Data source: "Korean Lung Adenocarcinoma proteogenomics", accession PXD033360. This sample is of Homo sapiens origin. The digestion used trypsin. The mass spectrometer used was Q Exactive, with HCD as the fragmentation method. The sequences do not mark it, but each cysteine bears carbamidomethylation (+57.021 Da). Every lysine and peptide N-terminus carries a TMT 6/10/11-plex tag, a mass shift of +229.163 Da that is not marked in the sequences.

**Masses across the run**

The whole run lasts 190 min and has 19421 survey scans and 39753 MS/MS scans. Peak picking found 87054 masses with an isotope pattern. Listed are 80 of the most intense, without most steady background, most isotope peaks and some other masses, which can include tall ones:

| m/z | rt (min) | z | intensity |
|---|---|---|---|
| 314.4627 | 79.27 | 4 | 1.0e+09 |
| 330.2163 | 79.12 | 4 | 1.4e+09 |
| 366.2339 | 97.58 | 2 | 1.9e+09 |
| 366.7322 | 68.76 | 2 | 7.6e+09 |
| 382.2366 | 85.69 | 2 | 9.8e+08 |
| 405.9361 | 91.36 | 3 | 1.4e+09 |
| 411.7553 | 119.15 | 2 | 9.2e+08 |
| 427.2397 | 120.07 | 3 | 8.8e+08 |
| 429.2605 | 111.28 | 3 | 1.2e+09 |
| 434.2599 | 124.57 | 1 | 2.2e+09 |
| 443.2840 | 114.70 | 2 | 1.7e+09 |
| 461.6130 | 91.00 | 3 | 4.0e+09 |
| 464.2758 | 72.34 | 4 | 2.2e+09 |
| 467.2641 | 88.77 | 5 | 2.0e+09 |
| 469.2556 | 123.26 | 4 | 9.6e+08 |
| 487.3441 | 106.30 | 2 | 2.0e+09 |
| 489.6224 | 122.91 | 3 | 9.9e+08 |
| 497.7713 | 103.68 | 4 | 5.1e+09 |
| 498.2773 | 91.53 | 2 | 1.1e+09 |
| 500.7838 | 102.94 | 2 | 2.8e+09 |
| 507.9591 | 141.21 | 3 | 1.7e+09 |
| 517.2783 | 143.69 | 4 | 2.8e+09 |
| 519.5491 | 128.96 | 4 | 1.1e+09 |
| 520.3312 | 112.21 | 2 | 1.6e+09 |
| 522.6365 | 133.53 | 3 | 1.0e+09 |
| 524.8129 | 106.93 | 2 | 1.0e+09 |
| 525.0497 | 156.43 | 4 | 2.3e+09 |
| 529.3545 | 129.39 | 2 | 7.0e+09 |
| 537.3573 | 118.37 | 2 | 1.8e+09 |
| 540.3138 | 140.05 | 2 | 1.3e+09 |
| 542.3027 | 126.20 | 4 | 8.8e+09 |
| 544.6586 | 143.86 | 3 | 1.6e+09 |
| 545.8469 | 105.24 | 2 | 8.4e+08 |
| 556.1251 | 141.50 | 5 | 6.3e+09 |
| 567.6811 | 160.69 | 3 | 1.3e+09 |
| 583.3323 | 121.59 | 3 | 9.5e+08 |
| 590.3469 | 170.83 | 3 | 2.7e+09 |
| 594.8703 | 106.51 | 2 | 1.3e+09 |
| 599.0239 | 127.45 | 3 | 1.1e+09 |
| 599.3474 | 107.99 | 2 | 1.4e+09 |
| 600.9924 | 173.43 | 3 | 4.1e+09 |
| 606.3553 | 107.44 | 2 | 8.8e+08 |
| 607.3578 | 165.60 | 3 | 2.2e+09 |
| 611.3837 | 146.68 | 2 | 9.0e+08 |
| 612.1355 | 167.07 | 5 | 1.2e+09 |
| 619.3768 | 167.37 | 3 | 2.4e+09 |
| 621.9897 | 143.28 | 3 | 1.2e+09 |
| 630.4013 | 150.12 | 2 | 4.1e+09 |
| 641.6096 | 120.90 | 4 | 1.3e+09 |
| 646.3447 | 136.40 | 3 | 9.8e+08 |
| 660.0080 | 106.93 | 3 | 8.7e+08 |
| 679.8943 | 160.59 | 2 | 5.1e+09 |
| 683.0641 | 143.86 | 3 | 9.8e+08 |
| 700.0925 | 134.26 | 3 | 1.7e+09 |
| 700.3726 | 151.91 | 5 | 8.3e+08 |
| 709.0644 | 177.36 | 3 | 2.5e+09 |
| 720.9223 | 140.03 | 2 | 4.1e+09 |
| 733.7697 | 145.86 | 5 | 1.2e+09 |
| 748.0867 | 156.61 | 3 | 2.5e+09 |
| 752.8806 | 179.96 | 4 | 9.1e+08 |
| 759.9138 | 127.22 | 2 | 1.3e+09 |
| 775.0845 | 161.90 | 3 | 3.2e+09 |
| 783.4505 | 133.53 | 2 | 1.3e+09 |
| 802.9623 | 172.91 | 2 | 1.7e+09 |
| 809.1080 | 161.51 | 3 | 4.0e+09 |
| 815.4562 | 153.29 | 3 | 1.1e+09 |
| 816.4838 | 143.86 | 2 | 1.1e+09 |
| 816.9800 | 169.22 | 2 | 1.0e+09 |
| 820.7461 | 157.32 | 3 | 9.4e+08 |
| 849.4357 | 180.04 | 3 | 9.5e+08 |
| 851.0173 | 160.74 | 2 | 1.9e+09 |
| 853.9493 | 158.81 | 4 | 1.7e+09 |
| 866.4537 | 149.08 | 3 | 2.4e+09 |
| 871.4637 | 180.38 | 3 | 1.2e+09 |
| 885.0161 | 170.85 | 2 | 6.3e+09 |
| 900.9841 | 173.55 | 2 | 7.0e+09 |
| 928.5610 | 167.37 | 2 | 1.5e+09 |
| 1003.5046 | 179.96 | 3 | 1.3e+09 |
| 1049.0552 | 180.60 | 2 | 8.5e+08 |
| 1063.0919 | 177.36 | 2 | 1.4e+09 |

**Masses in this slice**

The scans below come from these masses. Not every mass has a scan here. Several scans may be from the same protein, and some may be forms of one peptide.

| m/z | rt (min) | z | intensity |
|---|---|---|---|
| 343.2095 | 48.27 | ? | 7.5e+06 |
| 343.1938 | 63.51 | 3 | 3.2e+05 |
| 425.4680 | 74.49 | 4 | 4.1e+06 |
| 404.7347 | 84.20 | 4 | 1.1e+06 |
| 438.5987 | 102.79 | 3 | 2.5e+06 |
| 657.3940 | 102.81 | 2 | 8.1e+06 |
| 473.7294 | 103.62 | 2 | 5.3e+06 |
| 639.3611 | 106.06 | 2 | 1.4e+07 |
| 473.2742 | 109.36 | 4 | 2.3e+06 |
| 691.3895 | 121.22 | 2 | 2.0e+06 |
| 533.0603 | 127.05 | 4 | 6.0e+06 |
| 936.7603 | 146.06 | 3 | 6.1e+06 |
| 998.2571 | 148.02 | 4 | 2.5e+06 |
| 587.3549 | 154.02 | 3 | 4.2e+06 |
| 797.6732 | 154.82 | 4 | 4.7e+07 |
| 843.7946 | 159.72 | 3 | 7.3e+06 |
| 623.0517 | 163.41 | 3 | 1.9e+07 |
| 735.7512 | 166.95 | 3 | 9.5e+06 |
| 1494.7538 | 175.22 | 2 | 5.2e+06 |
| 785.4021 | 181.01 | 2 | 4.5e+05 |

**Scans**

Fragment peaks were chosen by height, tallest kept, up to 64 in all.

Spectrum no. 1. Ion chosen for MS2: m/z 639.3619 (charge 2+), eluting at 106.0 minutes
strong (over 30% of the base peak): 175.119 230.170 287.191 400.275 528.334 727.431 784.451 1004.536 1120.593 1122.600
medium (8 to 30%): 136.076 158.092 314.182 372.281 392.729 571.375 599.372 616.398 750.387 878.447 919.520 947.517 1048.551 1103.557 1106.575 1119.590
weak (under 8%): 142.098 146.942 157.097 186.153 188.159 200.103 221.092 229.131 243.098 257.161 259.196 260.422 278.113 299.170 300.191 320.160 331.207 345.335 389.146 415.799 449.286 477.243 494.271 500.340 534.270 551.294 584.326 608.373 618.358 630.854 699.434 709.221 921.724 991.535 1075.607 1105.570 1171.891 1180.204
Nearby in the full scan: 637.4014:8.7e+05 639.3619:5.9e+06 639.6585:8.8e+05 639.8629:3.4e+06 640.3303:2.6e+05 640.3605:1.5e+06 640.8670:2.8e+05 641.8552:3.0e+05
Annotated peaks:
* 175.119 = y1
* 331.207 = y3
* 494.271 = y4
* 551.294 = y5
* 750.387 = y7
* 878.447 = y8
* 991.535 = y9
* 287.191 = b1
* 400.275 = b2
* 528.334 = b3
* 599.372 = b4
* 727.431 = b5
* 784.451 = b6
* 947.517 = b7
* 1004.536 = b8
* 158.092 = y1-NH3
* 257.161 = y2-NH3
* 314.182 = y3-NH3
* 477.243 = y4-NH3
* 534.270 = y5-NH3
* 259.196 = a1
* 372.281 = a2
* 500.340 = a3
* 571.375 = a4
* 699.434 = a5
* 919.520 = a7
* 630.854 = p-NH3²⁺
* 157.097 = int GV
* 200.103 = int QA
* 221.092 = int GY
* 278.113 = int GYG
* 320.160 = int YGV
* 136.076 = Y immonium
* 230.170 = intact tag
Rank 1: GLQAQGYGVR, probability 0.99
From: Tumor necrosis factor ligand superfamily member 13 (TNFSF13, O75888) (or a close relative)

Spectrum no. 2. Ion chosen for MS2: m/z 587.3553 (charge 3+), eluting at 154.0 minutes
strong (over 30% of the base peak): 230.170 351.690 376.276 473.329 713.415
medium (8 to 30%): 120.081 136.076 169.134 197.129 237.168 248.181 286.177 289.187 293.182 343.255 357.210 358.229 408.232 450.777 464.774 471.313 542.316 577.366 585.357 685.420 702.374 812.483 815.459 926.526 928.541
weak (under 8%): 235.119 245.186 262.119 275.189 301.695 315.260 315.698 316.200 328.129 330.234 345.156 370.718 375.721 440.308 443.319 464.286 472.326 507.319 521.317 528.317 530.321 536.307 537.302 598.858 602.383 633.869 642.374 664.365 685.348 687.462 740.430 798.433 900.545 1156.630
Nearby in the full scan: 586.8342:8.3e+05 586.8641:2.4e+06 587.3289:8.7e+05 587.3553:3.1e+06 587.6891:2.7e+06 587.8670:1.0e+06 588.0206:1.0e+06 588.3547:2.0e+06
Annotated peaks:
* 376.276 = y1
* 473.329 = y2
* 237.168 = y2²⁺
* 687.462 = y4
* 358.229 = b1
* 471.313 = b2
* 585.357 = b3
* 713.415 = b4
* 812.483 = b5
* 926.526 = b6
* 1156.630 = b8-H2O
* 330.234 = a1
* 443.319 = a2
* 685.420 = a4
* 262.119 = int NF
* 120.081 = F immonium
* 230.170 = intact tag
Rank 1: QLNQVNFTLPK, probability 0.99
From: Rab11 family-interacting protein 1 (RAB11FIP1, Q6WKZ4)

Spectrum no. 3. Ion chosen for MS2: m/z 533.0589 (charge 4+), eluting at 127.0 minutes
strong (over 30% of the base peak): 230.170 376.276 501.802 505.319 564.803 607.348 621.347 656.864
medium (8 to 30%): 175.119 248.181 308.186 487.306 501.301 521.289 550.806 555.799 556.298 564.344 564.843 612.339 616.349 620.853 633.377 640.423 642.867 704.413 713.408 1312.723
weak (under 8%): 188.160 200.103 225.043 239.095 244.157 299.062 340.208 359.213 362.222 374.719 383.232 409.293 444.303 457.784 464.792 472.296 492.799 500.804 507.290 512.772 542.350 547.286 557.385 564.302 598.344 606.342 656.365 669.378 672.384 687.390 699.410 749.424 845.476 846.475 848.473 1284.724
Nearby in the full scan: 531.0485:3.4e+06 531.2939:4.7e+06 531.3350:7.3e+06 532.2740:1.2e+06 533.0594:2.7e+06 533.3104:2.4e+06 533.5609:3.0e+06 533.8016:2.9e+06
Annotated peaks:
* 376.276 = y1
* 505.319 = y2
* 633.377 = y3
* 704.413 = y4
* 359.213 = b1
* 472.296 = b2
* 383.232 = b4²⁺
* 521.289 = b6²⁺
* 564.803 = b7²⁺
* 621.347 = b8²⁺
* 1312.723 = b9
* 656.864 = b9²⁺
* 713.408 = b10²⁺
* 487.306 = y2-H2O
* 244.157 = y2-H2O²⁺
* 616.349 = y3-NH3
* 308.186 = y3-H2O²⁺
* 687.390 = y4-NH3
* 492.799 = y7-NH3²⁺
* 374.719 = b4-NH3²⁺
* 512.772 = b6-NH3²⁺
* 555.799 = b7-H2O²⁺
* 612.339 = b8-H2O²⁺
* 444.303 = a2
* 1284.724 = a9
* 200.103 = int AQ
* 230.170 = intact tag
* 556.298 = b7-H2O²⁺ isotope
Rank 1: ELHRFESIAIAQEK, probability 0.99
From: Transmembrane protein 65 (TMEM65, Q6PI78)

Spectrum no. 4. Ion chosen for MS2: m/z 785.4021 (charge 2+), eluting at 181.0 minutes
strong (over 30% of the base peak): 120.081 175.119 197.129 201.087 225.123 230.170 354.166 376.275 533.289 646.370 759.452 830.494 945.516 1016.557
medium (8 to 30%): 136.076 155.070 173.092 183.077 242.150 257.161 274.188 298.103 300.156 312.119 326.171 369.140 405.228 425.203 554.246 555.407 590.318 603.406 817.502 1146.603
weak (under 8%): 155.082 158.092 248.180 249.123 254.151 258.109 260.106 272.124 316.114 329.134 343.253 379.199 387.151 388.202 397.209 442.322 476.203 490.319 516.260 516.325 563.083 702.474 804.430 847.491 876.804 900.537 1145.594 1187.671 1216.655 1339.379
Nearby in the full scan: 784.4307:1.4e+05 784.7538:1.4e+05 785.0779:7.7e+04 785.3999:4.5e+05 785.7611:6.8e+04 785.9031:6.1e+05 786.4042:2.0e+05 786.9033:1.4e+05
Annotated peaks: no assignments
Rank 1: unassigned

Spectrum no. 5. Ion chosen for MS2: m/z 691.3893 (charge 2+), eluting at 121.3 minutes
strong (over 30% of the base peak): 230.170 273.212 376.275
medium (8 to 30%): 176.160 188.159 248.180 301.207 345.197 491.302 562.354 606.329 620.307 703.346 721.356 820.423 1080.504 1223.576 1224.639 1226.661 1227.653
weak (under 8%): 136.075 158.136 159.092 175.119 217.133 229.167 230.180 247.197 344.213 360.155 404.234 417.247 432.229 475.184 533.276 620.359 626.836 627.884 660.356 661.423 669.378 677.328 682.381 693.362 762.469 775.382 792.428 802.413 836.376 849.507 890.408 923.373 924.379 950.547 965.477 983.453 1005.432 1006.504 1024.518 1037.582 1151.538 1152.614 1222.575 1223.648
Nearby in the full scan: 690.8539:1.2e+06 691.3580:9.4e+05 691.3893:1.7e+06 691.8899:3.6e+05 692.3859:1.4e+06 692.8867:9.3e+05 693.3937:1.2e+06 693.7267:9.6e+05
Annotated peaks:
* 376.275 = y1
* 562.354 = y2
* 661.423 = y3
* 762.469 = y4
* 849.507 = y5
* 950.547 = y6
* 1037.582 = y7
* 345.197 = b1
* 432.229 = b2
* 533.276 = b3
* 620.307 = b4
* 721.356 = b5
* 820.423 = b6
* 1006.504 = b7
* 703.346 = b5-H2O
* 802.413 = b6-H2O
* 404.234 = a2
* 693.362 = a5
* 792.428 = a6
* 682.381 = p-H2O²⁺
* 159.092 = W immonium
* 230.170 = intact tag
Rank 1: DSTSTVWK, probability 0.99
From: Eukaryotic translation initiation factor 4E type 3 (EIF4E3, Q8N5X7)

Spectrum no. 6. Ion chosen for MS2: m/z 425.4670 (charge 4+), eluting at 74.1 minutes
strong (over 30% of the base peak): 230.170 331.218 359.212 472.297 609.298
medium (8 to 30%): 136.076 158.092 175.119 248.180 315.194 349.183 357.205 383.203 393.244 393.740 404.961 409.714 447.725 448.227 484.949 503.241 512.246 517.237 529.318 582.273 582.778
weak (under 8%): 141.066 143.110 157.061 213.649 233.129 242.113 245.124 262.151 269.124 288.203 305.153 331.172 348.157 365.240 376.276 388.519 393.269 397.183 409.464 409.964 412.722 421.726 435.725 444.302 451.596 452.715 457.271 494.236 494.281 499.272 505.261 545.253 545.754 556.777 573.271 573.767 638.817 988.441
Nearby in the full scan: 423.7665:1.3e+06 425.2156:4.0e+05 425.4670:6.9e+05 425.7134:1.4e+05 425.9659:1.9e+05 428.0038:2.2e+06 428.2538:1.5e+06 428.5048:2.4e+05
Annotated peaks:
* 175.119 = y1
* 262.151 = y2
* 349.183 = y3
* 512.246 = y4
* 609.298 = y5
* 305.153 = y5²⁺
* 383.203 = y6²⁺
* 447.725 = y7²⁺
* 359.212 = b1
* 472.297 = b2
* 529.318 = b3
* 158.092 = y1-NH3
* 245.124 = y2-NH3
* 331.172 = y3-H2O
* 494.236 = y4-H2O
* 503.241 = y8-H2O²⁺
* 331.218 = a1
* 444.302 = a2
* 409.464 = p-CH4SO⁴⁺
* 348.157 = int PYS
* 136.076 = Y immonium
* 230.170 = intact tag
* 448.227 = y7²⁺ isotope
Rank 1: ELGM(ox)EERPYSSR, probability 0.90
From: ADP-ribosylhydrolase ARH3 (ADPRS, Q9NX46)

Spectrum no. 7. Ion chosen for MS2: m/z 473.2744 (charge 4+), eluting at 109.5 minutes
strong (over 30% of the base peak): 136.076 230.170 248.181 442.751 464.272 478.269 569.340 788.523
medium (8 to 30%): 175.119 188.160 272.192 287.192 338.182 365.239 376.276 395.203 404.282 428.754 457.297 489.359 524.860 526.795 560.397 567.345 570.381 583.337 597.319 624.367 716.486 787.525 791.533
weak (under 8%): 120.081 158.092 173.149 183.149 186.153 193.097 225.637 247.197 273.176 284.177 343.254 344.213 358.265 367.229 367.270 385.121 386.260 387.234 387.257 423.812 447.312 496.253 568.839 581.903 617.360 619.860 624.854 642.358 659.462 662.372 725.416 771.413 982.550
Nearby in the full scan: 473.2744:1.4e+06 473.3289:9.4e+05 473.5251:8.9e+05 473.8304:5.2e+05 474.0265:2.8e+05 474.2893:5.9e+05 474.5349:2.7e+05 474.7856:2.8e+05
Annotated peaks: no assignments
Rank 1: unidentified

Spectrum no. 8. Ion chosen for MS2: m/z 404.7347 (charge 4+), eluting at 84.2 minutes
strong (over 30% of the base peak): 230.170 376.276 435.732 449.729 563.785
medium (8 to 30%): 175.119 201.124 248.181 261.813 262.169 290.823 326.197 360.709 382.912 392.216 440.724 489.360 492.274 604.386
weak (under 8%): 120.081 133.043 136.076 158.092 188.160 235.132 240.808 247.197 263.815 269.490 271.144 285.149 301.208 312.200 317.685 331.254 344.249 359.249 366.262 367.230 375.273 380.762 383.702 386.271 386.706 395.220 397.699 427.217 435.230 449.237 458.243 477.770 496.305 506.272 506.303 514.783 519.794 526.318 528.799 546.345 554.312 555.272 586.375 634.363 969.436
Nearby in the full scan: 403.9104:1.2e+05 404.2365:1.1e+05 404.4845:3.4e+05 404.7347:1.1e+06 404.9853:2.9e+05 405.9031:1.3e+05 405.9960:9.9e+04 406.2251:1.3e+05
Annotated peaks:
* 376.276 = y1
* 489.360 = y2
* 604.386 = y3
* 386.271 = b1
* 262.169 = b2²⁺
* 326.197 = b3²⁺
* 271.144 = b4³⁺
* 449.729 = b5²⁺
* 506.272 = b6²⁺
* 563.785 = b7²⁺
* 359.249 = y1-NH3
* 586.375 = y3-H2O
* 506.303 = b2-NH3
* 634.363 = b3-NH3
* 317.685 = b3-NH3²⁺
* 397.699 = b4-NH3²⁺
* 440.724 = b5-H2O²⁺
* 555.272 = b7-NH3²⁺
* 201.124 = int SI
* 133.043 = C(cam) immonium
* 230.170 = intact tag
Rank 1: RHQCSIDLK with an M+1 precursor, probability 0.99
From: Protein DDI1 homolog 2 (DDI2, Q5TDH0) (or a close relative)

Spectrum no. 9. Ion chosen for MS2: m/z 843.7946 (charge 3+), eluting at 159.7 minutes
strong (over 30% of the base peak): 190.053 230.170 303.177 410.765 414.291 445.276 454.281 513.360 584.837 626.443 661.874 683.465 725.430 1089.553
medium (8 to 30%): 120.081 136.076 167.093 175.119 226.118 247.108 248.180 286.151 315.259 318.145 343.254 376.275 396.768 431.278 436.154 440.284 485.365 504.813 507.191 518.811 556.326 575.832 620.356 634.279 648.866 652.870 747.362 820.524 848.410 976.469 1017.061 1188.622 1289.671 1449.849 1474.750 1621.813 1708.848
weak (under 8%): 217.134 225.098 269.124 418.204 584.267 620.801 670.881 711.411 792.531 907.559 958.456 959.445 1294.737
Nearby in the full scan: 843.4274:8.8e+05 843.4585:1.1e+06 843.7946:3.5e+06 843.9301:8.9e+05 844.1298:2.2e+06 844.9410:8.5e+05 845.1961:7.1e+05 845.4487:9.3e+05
Annotated peaks:
* 175.119 = y1
* 303.177 = y2
* 418.204 = y3
* 634.279 = y5
* 747.362 = y6
* 848.410 = y7
* 976.469 = y8
* 1089.553 = y9
* 1188.622 = y10
* 1289.671 = y11
* 1474.750 = y14
* 1621.813 = y15
* 1708.848 = y16
* 343.254 = b1
* 414.291 = b2
* 513.360 = b3
* 626.443 = b4
* 683.465 = b5
* 820.524 = b6
* 410.765 = b6²⁺
* 907.559 = b7
* 454.281 = b7²⁺
* 556.326 = b9²⁺
* 584.837 = b10²⁺
* 620.356 = b11²⁺
* 670.881 = b12²⁺
* 286.151 = y2-NH3
* 958.456 = y8-H2O
* 959.445 = y8-NH3
* 445.276 = b7-H2O²⁺
* 518.811 = b8-H2O²⁺
* 575.832 = b10-H2O²⁺
* 661.874 = b12-H2O²⁺
* 711.411 = b13-H2O²⁺
* 315.259 = a1
* 485.365 = a3
* 792.531 = a6
* 225.098 = int HS
* 120.081 = F immonium
* 230.170 = intact tag
Rank 1: IAVIGHSFGGATVIQTLSEDQR with an M+1 precursor, probability 0.99
From: Platelet-activating factor acetylhydrolase (PLA2G7, Q13093)

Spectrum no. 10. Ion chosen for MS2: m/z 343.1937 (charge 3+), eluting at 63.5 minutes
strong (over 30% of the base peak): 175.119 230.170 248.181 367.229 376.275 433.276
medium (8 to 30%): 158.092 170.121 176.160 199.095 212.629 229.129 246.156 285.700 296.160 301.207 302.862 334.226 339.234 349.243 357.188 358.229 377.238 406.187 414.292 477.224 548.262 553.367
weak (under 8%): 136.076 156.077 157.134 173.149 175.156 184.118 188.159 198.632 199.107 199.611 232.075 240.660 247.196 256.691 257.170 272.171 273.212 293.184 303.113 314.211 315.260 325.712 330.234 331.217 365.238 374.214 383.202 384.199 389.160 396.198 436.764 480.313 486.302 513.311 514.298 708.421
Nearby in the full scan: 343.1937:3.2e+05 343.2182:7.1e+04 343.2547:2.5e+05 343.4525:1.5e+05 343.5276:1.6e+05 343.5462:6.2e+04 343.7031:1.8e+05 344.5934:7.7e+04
Annotated peaks: no assignments
Rank 1: none found

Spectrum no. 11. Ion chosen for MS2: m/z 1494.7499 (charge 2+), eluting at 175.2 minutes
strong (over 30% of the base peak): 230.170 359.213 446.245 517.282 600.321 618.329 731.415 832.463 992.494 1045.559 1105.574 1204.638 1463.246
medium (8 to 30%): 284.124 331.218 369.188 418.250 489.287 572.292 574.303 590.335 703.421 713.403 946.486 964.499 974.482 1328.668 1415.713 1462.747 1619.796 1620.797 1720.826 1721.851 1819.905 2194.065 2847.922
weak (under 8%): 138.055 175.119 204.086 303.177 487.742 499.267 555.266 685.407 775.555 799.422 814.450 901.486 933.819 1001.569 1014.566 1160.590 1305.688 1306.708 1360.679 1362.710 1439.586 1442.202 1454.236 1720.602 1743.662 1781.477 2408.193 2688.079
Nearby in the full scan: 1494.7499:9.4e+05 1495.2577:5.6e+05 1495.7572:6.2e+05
Annotated peaks:
* 175.119 = y1
* 303.177 = y2
* 359.213 = b1
* 446.245 = b2
* 517.282 = b3
* 618.329 = b4
* 731.415 = b5
* 832.463 = b6
* 992.494 = b7
* 1105.574 = b8
* 1204.638 = b9
* 1305.688 = b10
* 1362.710 = b11
* 572.292 = y4-CH4SO
* 799.422 = y6-CH4SO
* 946.486 = y7-CH4SO
* 1045.559 = y8-CH4SO
* 1160.590 = y9-CH4SO
* 1328.668 = y11-CH4SO
* 1415.713 = y12-CH4SO
* 1619.796 = y14-CH4SO
* 1819.905 = y16-CH4SO
* 2194.065 = y19-CH4SO
* 2408.193 = y21-CH4SO
* 499.267 = b3-H2O
* 600.321 = b4-H2O
* 713.403 = b5-H2O
* 814.450 = b6-H2O
* 974.482 = b7-H2O
* 331.218 = a1
* 418.250 = a2
* 489.287 = a3
* 590.335 = a4
* 703.421 = a5
* 964.499 = a7
* 1462.747 = p-CH4SO²⁺
* 284.124 = int PAD
* 230.170 = intact tag
* 1463.246 = p-CH4SO²⁺ isotope
* 1620.797 = y14-CH4SO isotope
Rank 1: ESATITCLVTGFSPADVFVQWM(ox)QR, probability 0.99
From: Immunoglobulin heavy constant mu (IGHM, P01871) (or a close relative)

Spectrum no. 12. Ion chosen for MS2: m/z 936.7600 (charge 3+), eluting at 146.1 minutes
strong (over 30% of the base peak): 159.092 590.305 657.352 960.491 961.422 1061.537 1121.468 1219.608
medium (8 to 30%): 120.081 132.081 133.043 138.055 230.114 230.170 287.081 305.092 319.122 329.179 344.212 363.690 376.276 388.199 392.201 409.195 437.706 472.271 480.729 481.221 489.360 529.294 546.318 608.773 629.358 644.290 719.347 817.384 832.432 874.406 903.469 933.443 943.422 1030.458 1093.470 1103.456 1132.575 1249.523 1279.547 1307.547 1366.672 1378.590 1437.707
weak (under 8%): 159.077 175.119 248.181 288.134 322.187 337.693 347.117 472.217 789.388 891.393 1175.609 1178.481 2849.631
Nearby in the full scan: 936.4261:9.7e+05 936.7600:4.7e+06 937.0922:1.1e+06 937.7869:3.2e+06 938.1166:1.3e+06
Annotated peaks:
* 175.119 = y1
* 322.187 = y2
* 344.212 = b1
* 472.271 = b2
* 529.294 = b3
* 657.352 = b4
* 817.384 = b5
* 874.406 = b6
* 1121.468 = b8
* 1307.547 = b9
* 1378.590 = b10
* 590.305 = y5-CH4SO
* 719.347 = y6-CH4SO
* 832.432 = y7-CH4SO
* 903.469 = y8-CH4SO
* 960.491 = y9-CH4SO
* 1061.537 = y10-CH4SO
* 1132.575 = y11-CH4SO
* 1219.608 = y12-CH4SO
* 1366.672 = y13-CH4SO
* 1437.707 = y14-CH4SO
* 943.422 = b7-H2O
* 1103.456 = b8-H2O
* 629.358 = a4
* 789.388 = a5
* 1093.470 = a8
* 1279.547 = a9
* 230.114 = int ATG
* 287.081 = int CGS-H2O
* 305.092 = int CGS
* 120.081 = F immonium
* 133.043 = C(cam) immonium
* 159.092 = W immonium
* 230.170 = intact tag
Rank 1: NQGQCGSCWAFSATGALEGQM(ox)FR, probability 0.90
From: Procathepsin L (CTSL, P07711)

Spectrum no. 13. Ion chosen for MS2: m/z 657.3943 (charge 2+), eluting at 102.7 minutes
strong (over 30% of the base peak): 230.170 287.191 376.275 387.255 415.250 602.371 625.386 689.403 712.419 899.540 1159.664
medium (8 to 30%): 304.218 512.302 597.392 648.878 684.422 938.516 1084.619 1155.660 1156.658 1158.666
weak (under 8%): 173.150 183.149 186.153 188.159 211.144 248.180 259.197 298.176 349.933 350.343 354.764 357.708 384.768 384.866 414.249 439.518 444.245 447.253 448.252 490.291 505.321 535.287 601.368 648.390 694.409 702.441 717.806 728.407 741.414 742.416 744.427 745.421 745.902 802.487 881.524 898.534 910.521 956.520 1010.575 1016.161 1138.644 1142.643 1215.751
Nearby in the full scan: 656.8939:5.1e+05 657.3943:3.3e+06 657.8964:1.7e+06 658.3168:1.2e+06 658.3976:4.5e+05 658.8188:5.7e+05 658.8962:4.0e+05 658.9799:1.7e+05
Annotated peaks:
* 376.275 = y1
* 505.321 = y2
* 602.371 = y3
* 689.403 = y4
* 802.487 = y5
* 899.540 = y6
* 287.191 = b1
* 415.250 = b2
* 512.302 = b3
* 625.386 = b4
* 712.419 = b5
* 938.516 = b7
* 881.524 = y6-H2O
* 1010.575 = y7-NH3
* 694.409 = b5-H2O
* 259.197 = a1
* 387.255 = a2
* 597.392 = a4
* 684.422 = a5
* 910.521 = a7
* 648.390 = p-H2O²⁺
* 648.878 = p-NH3²⁺
* 183.149 = int PL-CO
* 211.144 = int PL
* 298.176 = int PLS
* 230.170 = intact tag
Rank 1: GQPLSPEK, probability 0.99
From: Immunoglobulin heavy constant mu (IGHM, P01871)

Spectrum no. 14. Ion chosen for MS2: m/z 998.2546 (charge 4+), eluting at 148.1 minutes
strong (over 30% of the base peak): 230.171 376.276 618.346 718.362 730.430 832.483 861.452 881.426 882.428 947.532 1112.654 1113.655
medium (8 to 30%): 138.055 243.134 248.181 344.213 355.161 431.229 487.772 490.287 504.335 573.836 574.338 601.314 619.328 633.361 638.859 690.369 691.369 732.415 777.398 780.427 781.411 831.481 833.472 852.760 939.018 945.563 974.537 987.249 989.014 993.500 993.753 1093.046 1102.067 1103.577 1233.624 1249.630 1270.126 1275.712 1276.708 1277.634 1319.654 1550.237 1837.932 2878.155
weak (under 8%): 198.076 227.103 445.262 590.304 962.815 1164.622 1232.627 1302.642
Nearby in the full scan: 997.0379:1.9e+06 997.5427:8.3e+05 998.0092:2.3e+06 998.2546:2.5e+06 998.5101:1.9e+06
Annotated peaks:
* 376.276 = y1
* 633.361 = y3
* 780.427 = y4
* 573.836 = y7²⁺
* 1275.712 = y8
* 989.014 = y14²⁺
* 1102.067 = y16²⁺
* 962.815 = y22³⁺
* 344.213 = b1
* 445.262 = b2
* 619.328 = b4
* 732.415 = b5
* 861.452 = b6
* 974.537 = b7
* 1103.577 = b8
* 1232.627 = b9
* 1319.654 = b10
* 1093.046 = y16-H2O²⁺
* 1270.126 = y19-H2O²⁺
* 601.314 = b4-H2O
* 1302.642 = b10-NH3
* 993.500 = p-H2O⁴⁺
* 993.753 = p-NH3⁴⁺
* 355.161 = int PEQ
* 230.171 = intact tag
* 574.338 = y7²⁺ isotope
* 1233.624 = b9 isotope
* 1276.708 = y8 isotope
Rank 1: NTSSLELEESLPEQPETGRQ(deam)EEELPRFPCK with an M+1 precursor, probability 0.65; or NTSSLELEESLPEQPETGRQEEELPRFPCK with an M+2 precursor, probability 0.25
From: Rab11 family-interacting protein 1 (RAB11FIP1, Q6WKZ4)

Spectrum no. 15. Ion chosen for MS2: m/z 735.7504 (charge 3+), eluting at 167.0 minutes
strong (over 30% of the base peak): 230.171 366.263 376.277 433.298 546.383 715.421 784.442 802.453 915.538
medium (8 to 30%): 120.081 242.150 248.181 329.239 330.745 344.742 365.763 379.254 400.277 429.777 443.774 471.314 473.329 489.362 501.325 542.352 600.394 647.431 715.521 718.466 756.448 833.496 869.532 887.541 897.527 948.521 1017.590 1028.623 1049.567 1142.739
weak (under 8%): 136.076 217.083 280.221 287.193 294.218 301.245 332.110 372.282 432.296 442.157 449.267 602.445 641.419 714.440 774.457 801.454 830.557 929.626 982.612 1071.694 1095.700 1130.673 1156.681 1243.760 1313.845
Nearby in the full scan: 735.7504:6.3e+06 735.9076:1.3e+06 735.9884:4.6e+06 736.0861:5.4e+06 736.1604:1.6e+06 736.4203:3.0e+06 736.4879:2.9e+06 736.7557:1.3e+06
Annotated peaks:
* 376.277 = y1
* 433.298 = y2
* 546.383 = y3
* 647.431 = y4
* 718.466 = y5
* 833.496 = y6
* 948.521 = y7
* 1049.567 = y8
* 287.193 = b1
* 400.277 = b2
* 501.325 = b3
* 600.394 = b4
* 715.421 = b5
* 802.453 = b6
* 915.538 = b7
* 1028.623 = b8
* 1156.681 = b9
* 784.442 = b6-H2O
* 897.527 = b7-H2O
* 372.282 = a2
* 473.329 = a3
* 774.457 = a6
* 887.541 = a7
* 217.083 = int TD
* 242.150 = int LQ
* 332.110 = int TDD
* 230.171 = intact tag
Rank 1: GLTVDSILQTDDATLGK, probability 0.99
From: Endonuclease III-like protein 1 (NTHL1, P78549)
Probable co-eluting peptide: VAAAVDLIIK (2+, m/z 735.99): b3 471.314, y2 489.362, b4 542.352, y3 602.445, b5 641.419, b6 756.448, y5 830.557, b7 869.532, y6 929.626, b8 982.612, y8 1071.694, b9 1095.700, y9 1142.739

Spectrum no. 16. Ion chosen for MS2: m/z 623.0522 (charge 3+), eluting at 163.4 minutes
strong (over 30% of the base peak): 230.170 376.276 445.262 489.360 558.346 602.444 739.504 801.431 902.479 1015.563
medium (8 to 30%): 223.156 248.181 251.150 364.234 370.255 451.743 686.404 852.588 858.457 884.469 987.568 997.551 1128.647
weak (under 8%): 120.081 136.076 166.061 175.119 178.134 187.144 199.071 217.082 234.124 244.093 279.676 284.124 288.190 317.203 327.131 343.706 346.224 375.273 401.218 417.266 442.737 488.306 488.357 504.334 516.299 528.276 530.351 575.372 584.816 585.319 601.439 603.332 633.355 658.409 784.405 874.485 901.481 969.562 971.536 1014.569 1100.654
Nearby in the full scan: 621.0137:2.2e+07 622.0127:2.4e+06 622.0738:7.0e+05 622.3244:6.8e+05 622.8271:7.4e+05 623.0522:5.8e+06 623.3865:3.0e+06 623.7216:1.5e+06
Annotated peaks:
* 376.276 = y1
* 489.360 = y2
* 602.444 = y3
* 739.504 = y4
* 370.255 = y4²⁺
* 852.588 = y5
* 317.203 = b1
* 445.262 = b2
* 558.346 = b3
* 686.404 = b4
* 801.431 = b5
* 902.479 = b6
* 1015.563 = b7
* 1128.647 = b8
* 633.355 = b9²⁺
* 784.405 = b5-NH3
* 884.469 = b6-H2O
* 997.551 = b7-H2O
* 417.266 = a2
* 530.351 = a3
* 658.409 = a4
* 874.485 = a6
* 987.568 = a7
* 1100.654 = a8
* 199.071 = int DT-H2O
* 217.082 = int DT
* 223.156 = int IH-CO
* 244.093 = int QD
* 251.150 = int IH
* 364.234 = int LIH
* 230.170 = intact tag
Rank 1: SQLQDTLIHLIK, probability 0.99
From: mRNA-decapping enzyme 1A (DCP1A, Q9NPI6)

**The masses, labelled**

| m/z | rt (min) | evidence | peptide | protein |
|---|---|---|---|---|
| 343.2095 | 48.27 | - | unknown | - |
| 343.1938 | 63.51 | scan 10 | unknown | - |
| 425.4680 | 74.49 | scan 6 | ELGM(ox)EERPYSSR | ADPRS |
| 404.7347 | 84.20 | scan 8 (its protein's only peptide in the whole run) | RHQCSIDLK with an M+1 precursor | DDI2 (or a close relative) (rests on one peptide) |
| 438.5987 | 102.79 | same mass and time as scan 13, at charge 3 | GQPLSPEK | IGHM |
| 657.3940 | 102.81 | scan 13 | GQPLSPEK | IGHM |
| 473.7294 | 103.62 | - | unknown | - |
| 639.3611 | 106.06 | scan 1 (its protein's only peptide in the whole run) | GLQAQGYGVR | TNFSF13 (or a close relative) (rests on one peptide) |
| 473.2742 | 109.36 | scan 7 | unknown | - |
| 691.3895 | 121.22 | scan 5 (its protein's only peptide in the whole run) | DSTSTVWK | EIF4E3 (rests on one peptide) |
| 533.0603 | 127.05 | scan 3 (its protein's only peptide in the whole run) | ELHRFESIAIAQEK | TMEM65 (rests on one peptide) |
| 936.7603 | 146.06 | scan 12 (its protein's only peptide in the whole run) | NQGQCGSCWAFSATGALEGQM(ox)FR | CTSL (rests on one peptide) |
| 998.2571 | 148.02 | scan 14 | NTSSLELEESLPEQPETGRQ(deam)EEELPRFPCK with an M+1 precursor (uncertain) | RAB11FIP1 |
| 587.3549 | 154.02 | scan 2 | QLNQVNFTLPK | RAB11FIP1 |
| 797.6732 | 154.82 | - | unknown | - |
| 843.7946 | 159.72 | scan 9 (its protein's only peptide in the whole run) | IAVIGHSFGGATVIQTLSEDQR with an M+1 precursor | PLA2G7 (rests on one peptide) |
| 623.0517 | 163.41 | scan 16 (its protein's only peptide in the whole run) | SQLQDTLIHLIK | DCP1A (rests on one peptide) |
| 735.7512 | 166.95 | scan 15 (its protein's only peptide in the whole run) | GLTVDSILQTDDATLGK | NTHL1 (rests on one peptide) |
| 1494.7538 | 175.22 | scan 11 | ESATITCLVTGFSPADVFVQWM(ox)QR | IGHM (or a close relative) |
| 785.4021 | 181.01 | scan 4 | unknown | - |

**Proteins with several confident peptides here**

- Scans 2 and 14: 2 peptides of Rab11 family-interacting protein 1 (RAB11FIP1, Q6WKZ4). These scans cover residues 285-295 and 683-712 of its 1283 residues.
- Scans 11 and 13: 2 peptides of Immunoglobulin heavy constant mu (IGHM, P01871). These scans cover residues 345-376 of its 474 residues. 1 of the peptides could also come from a close relative.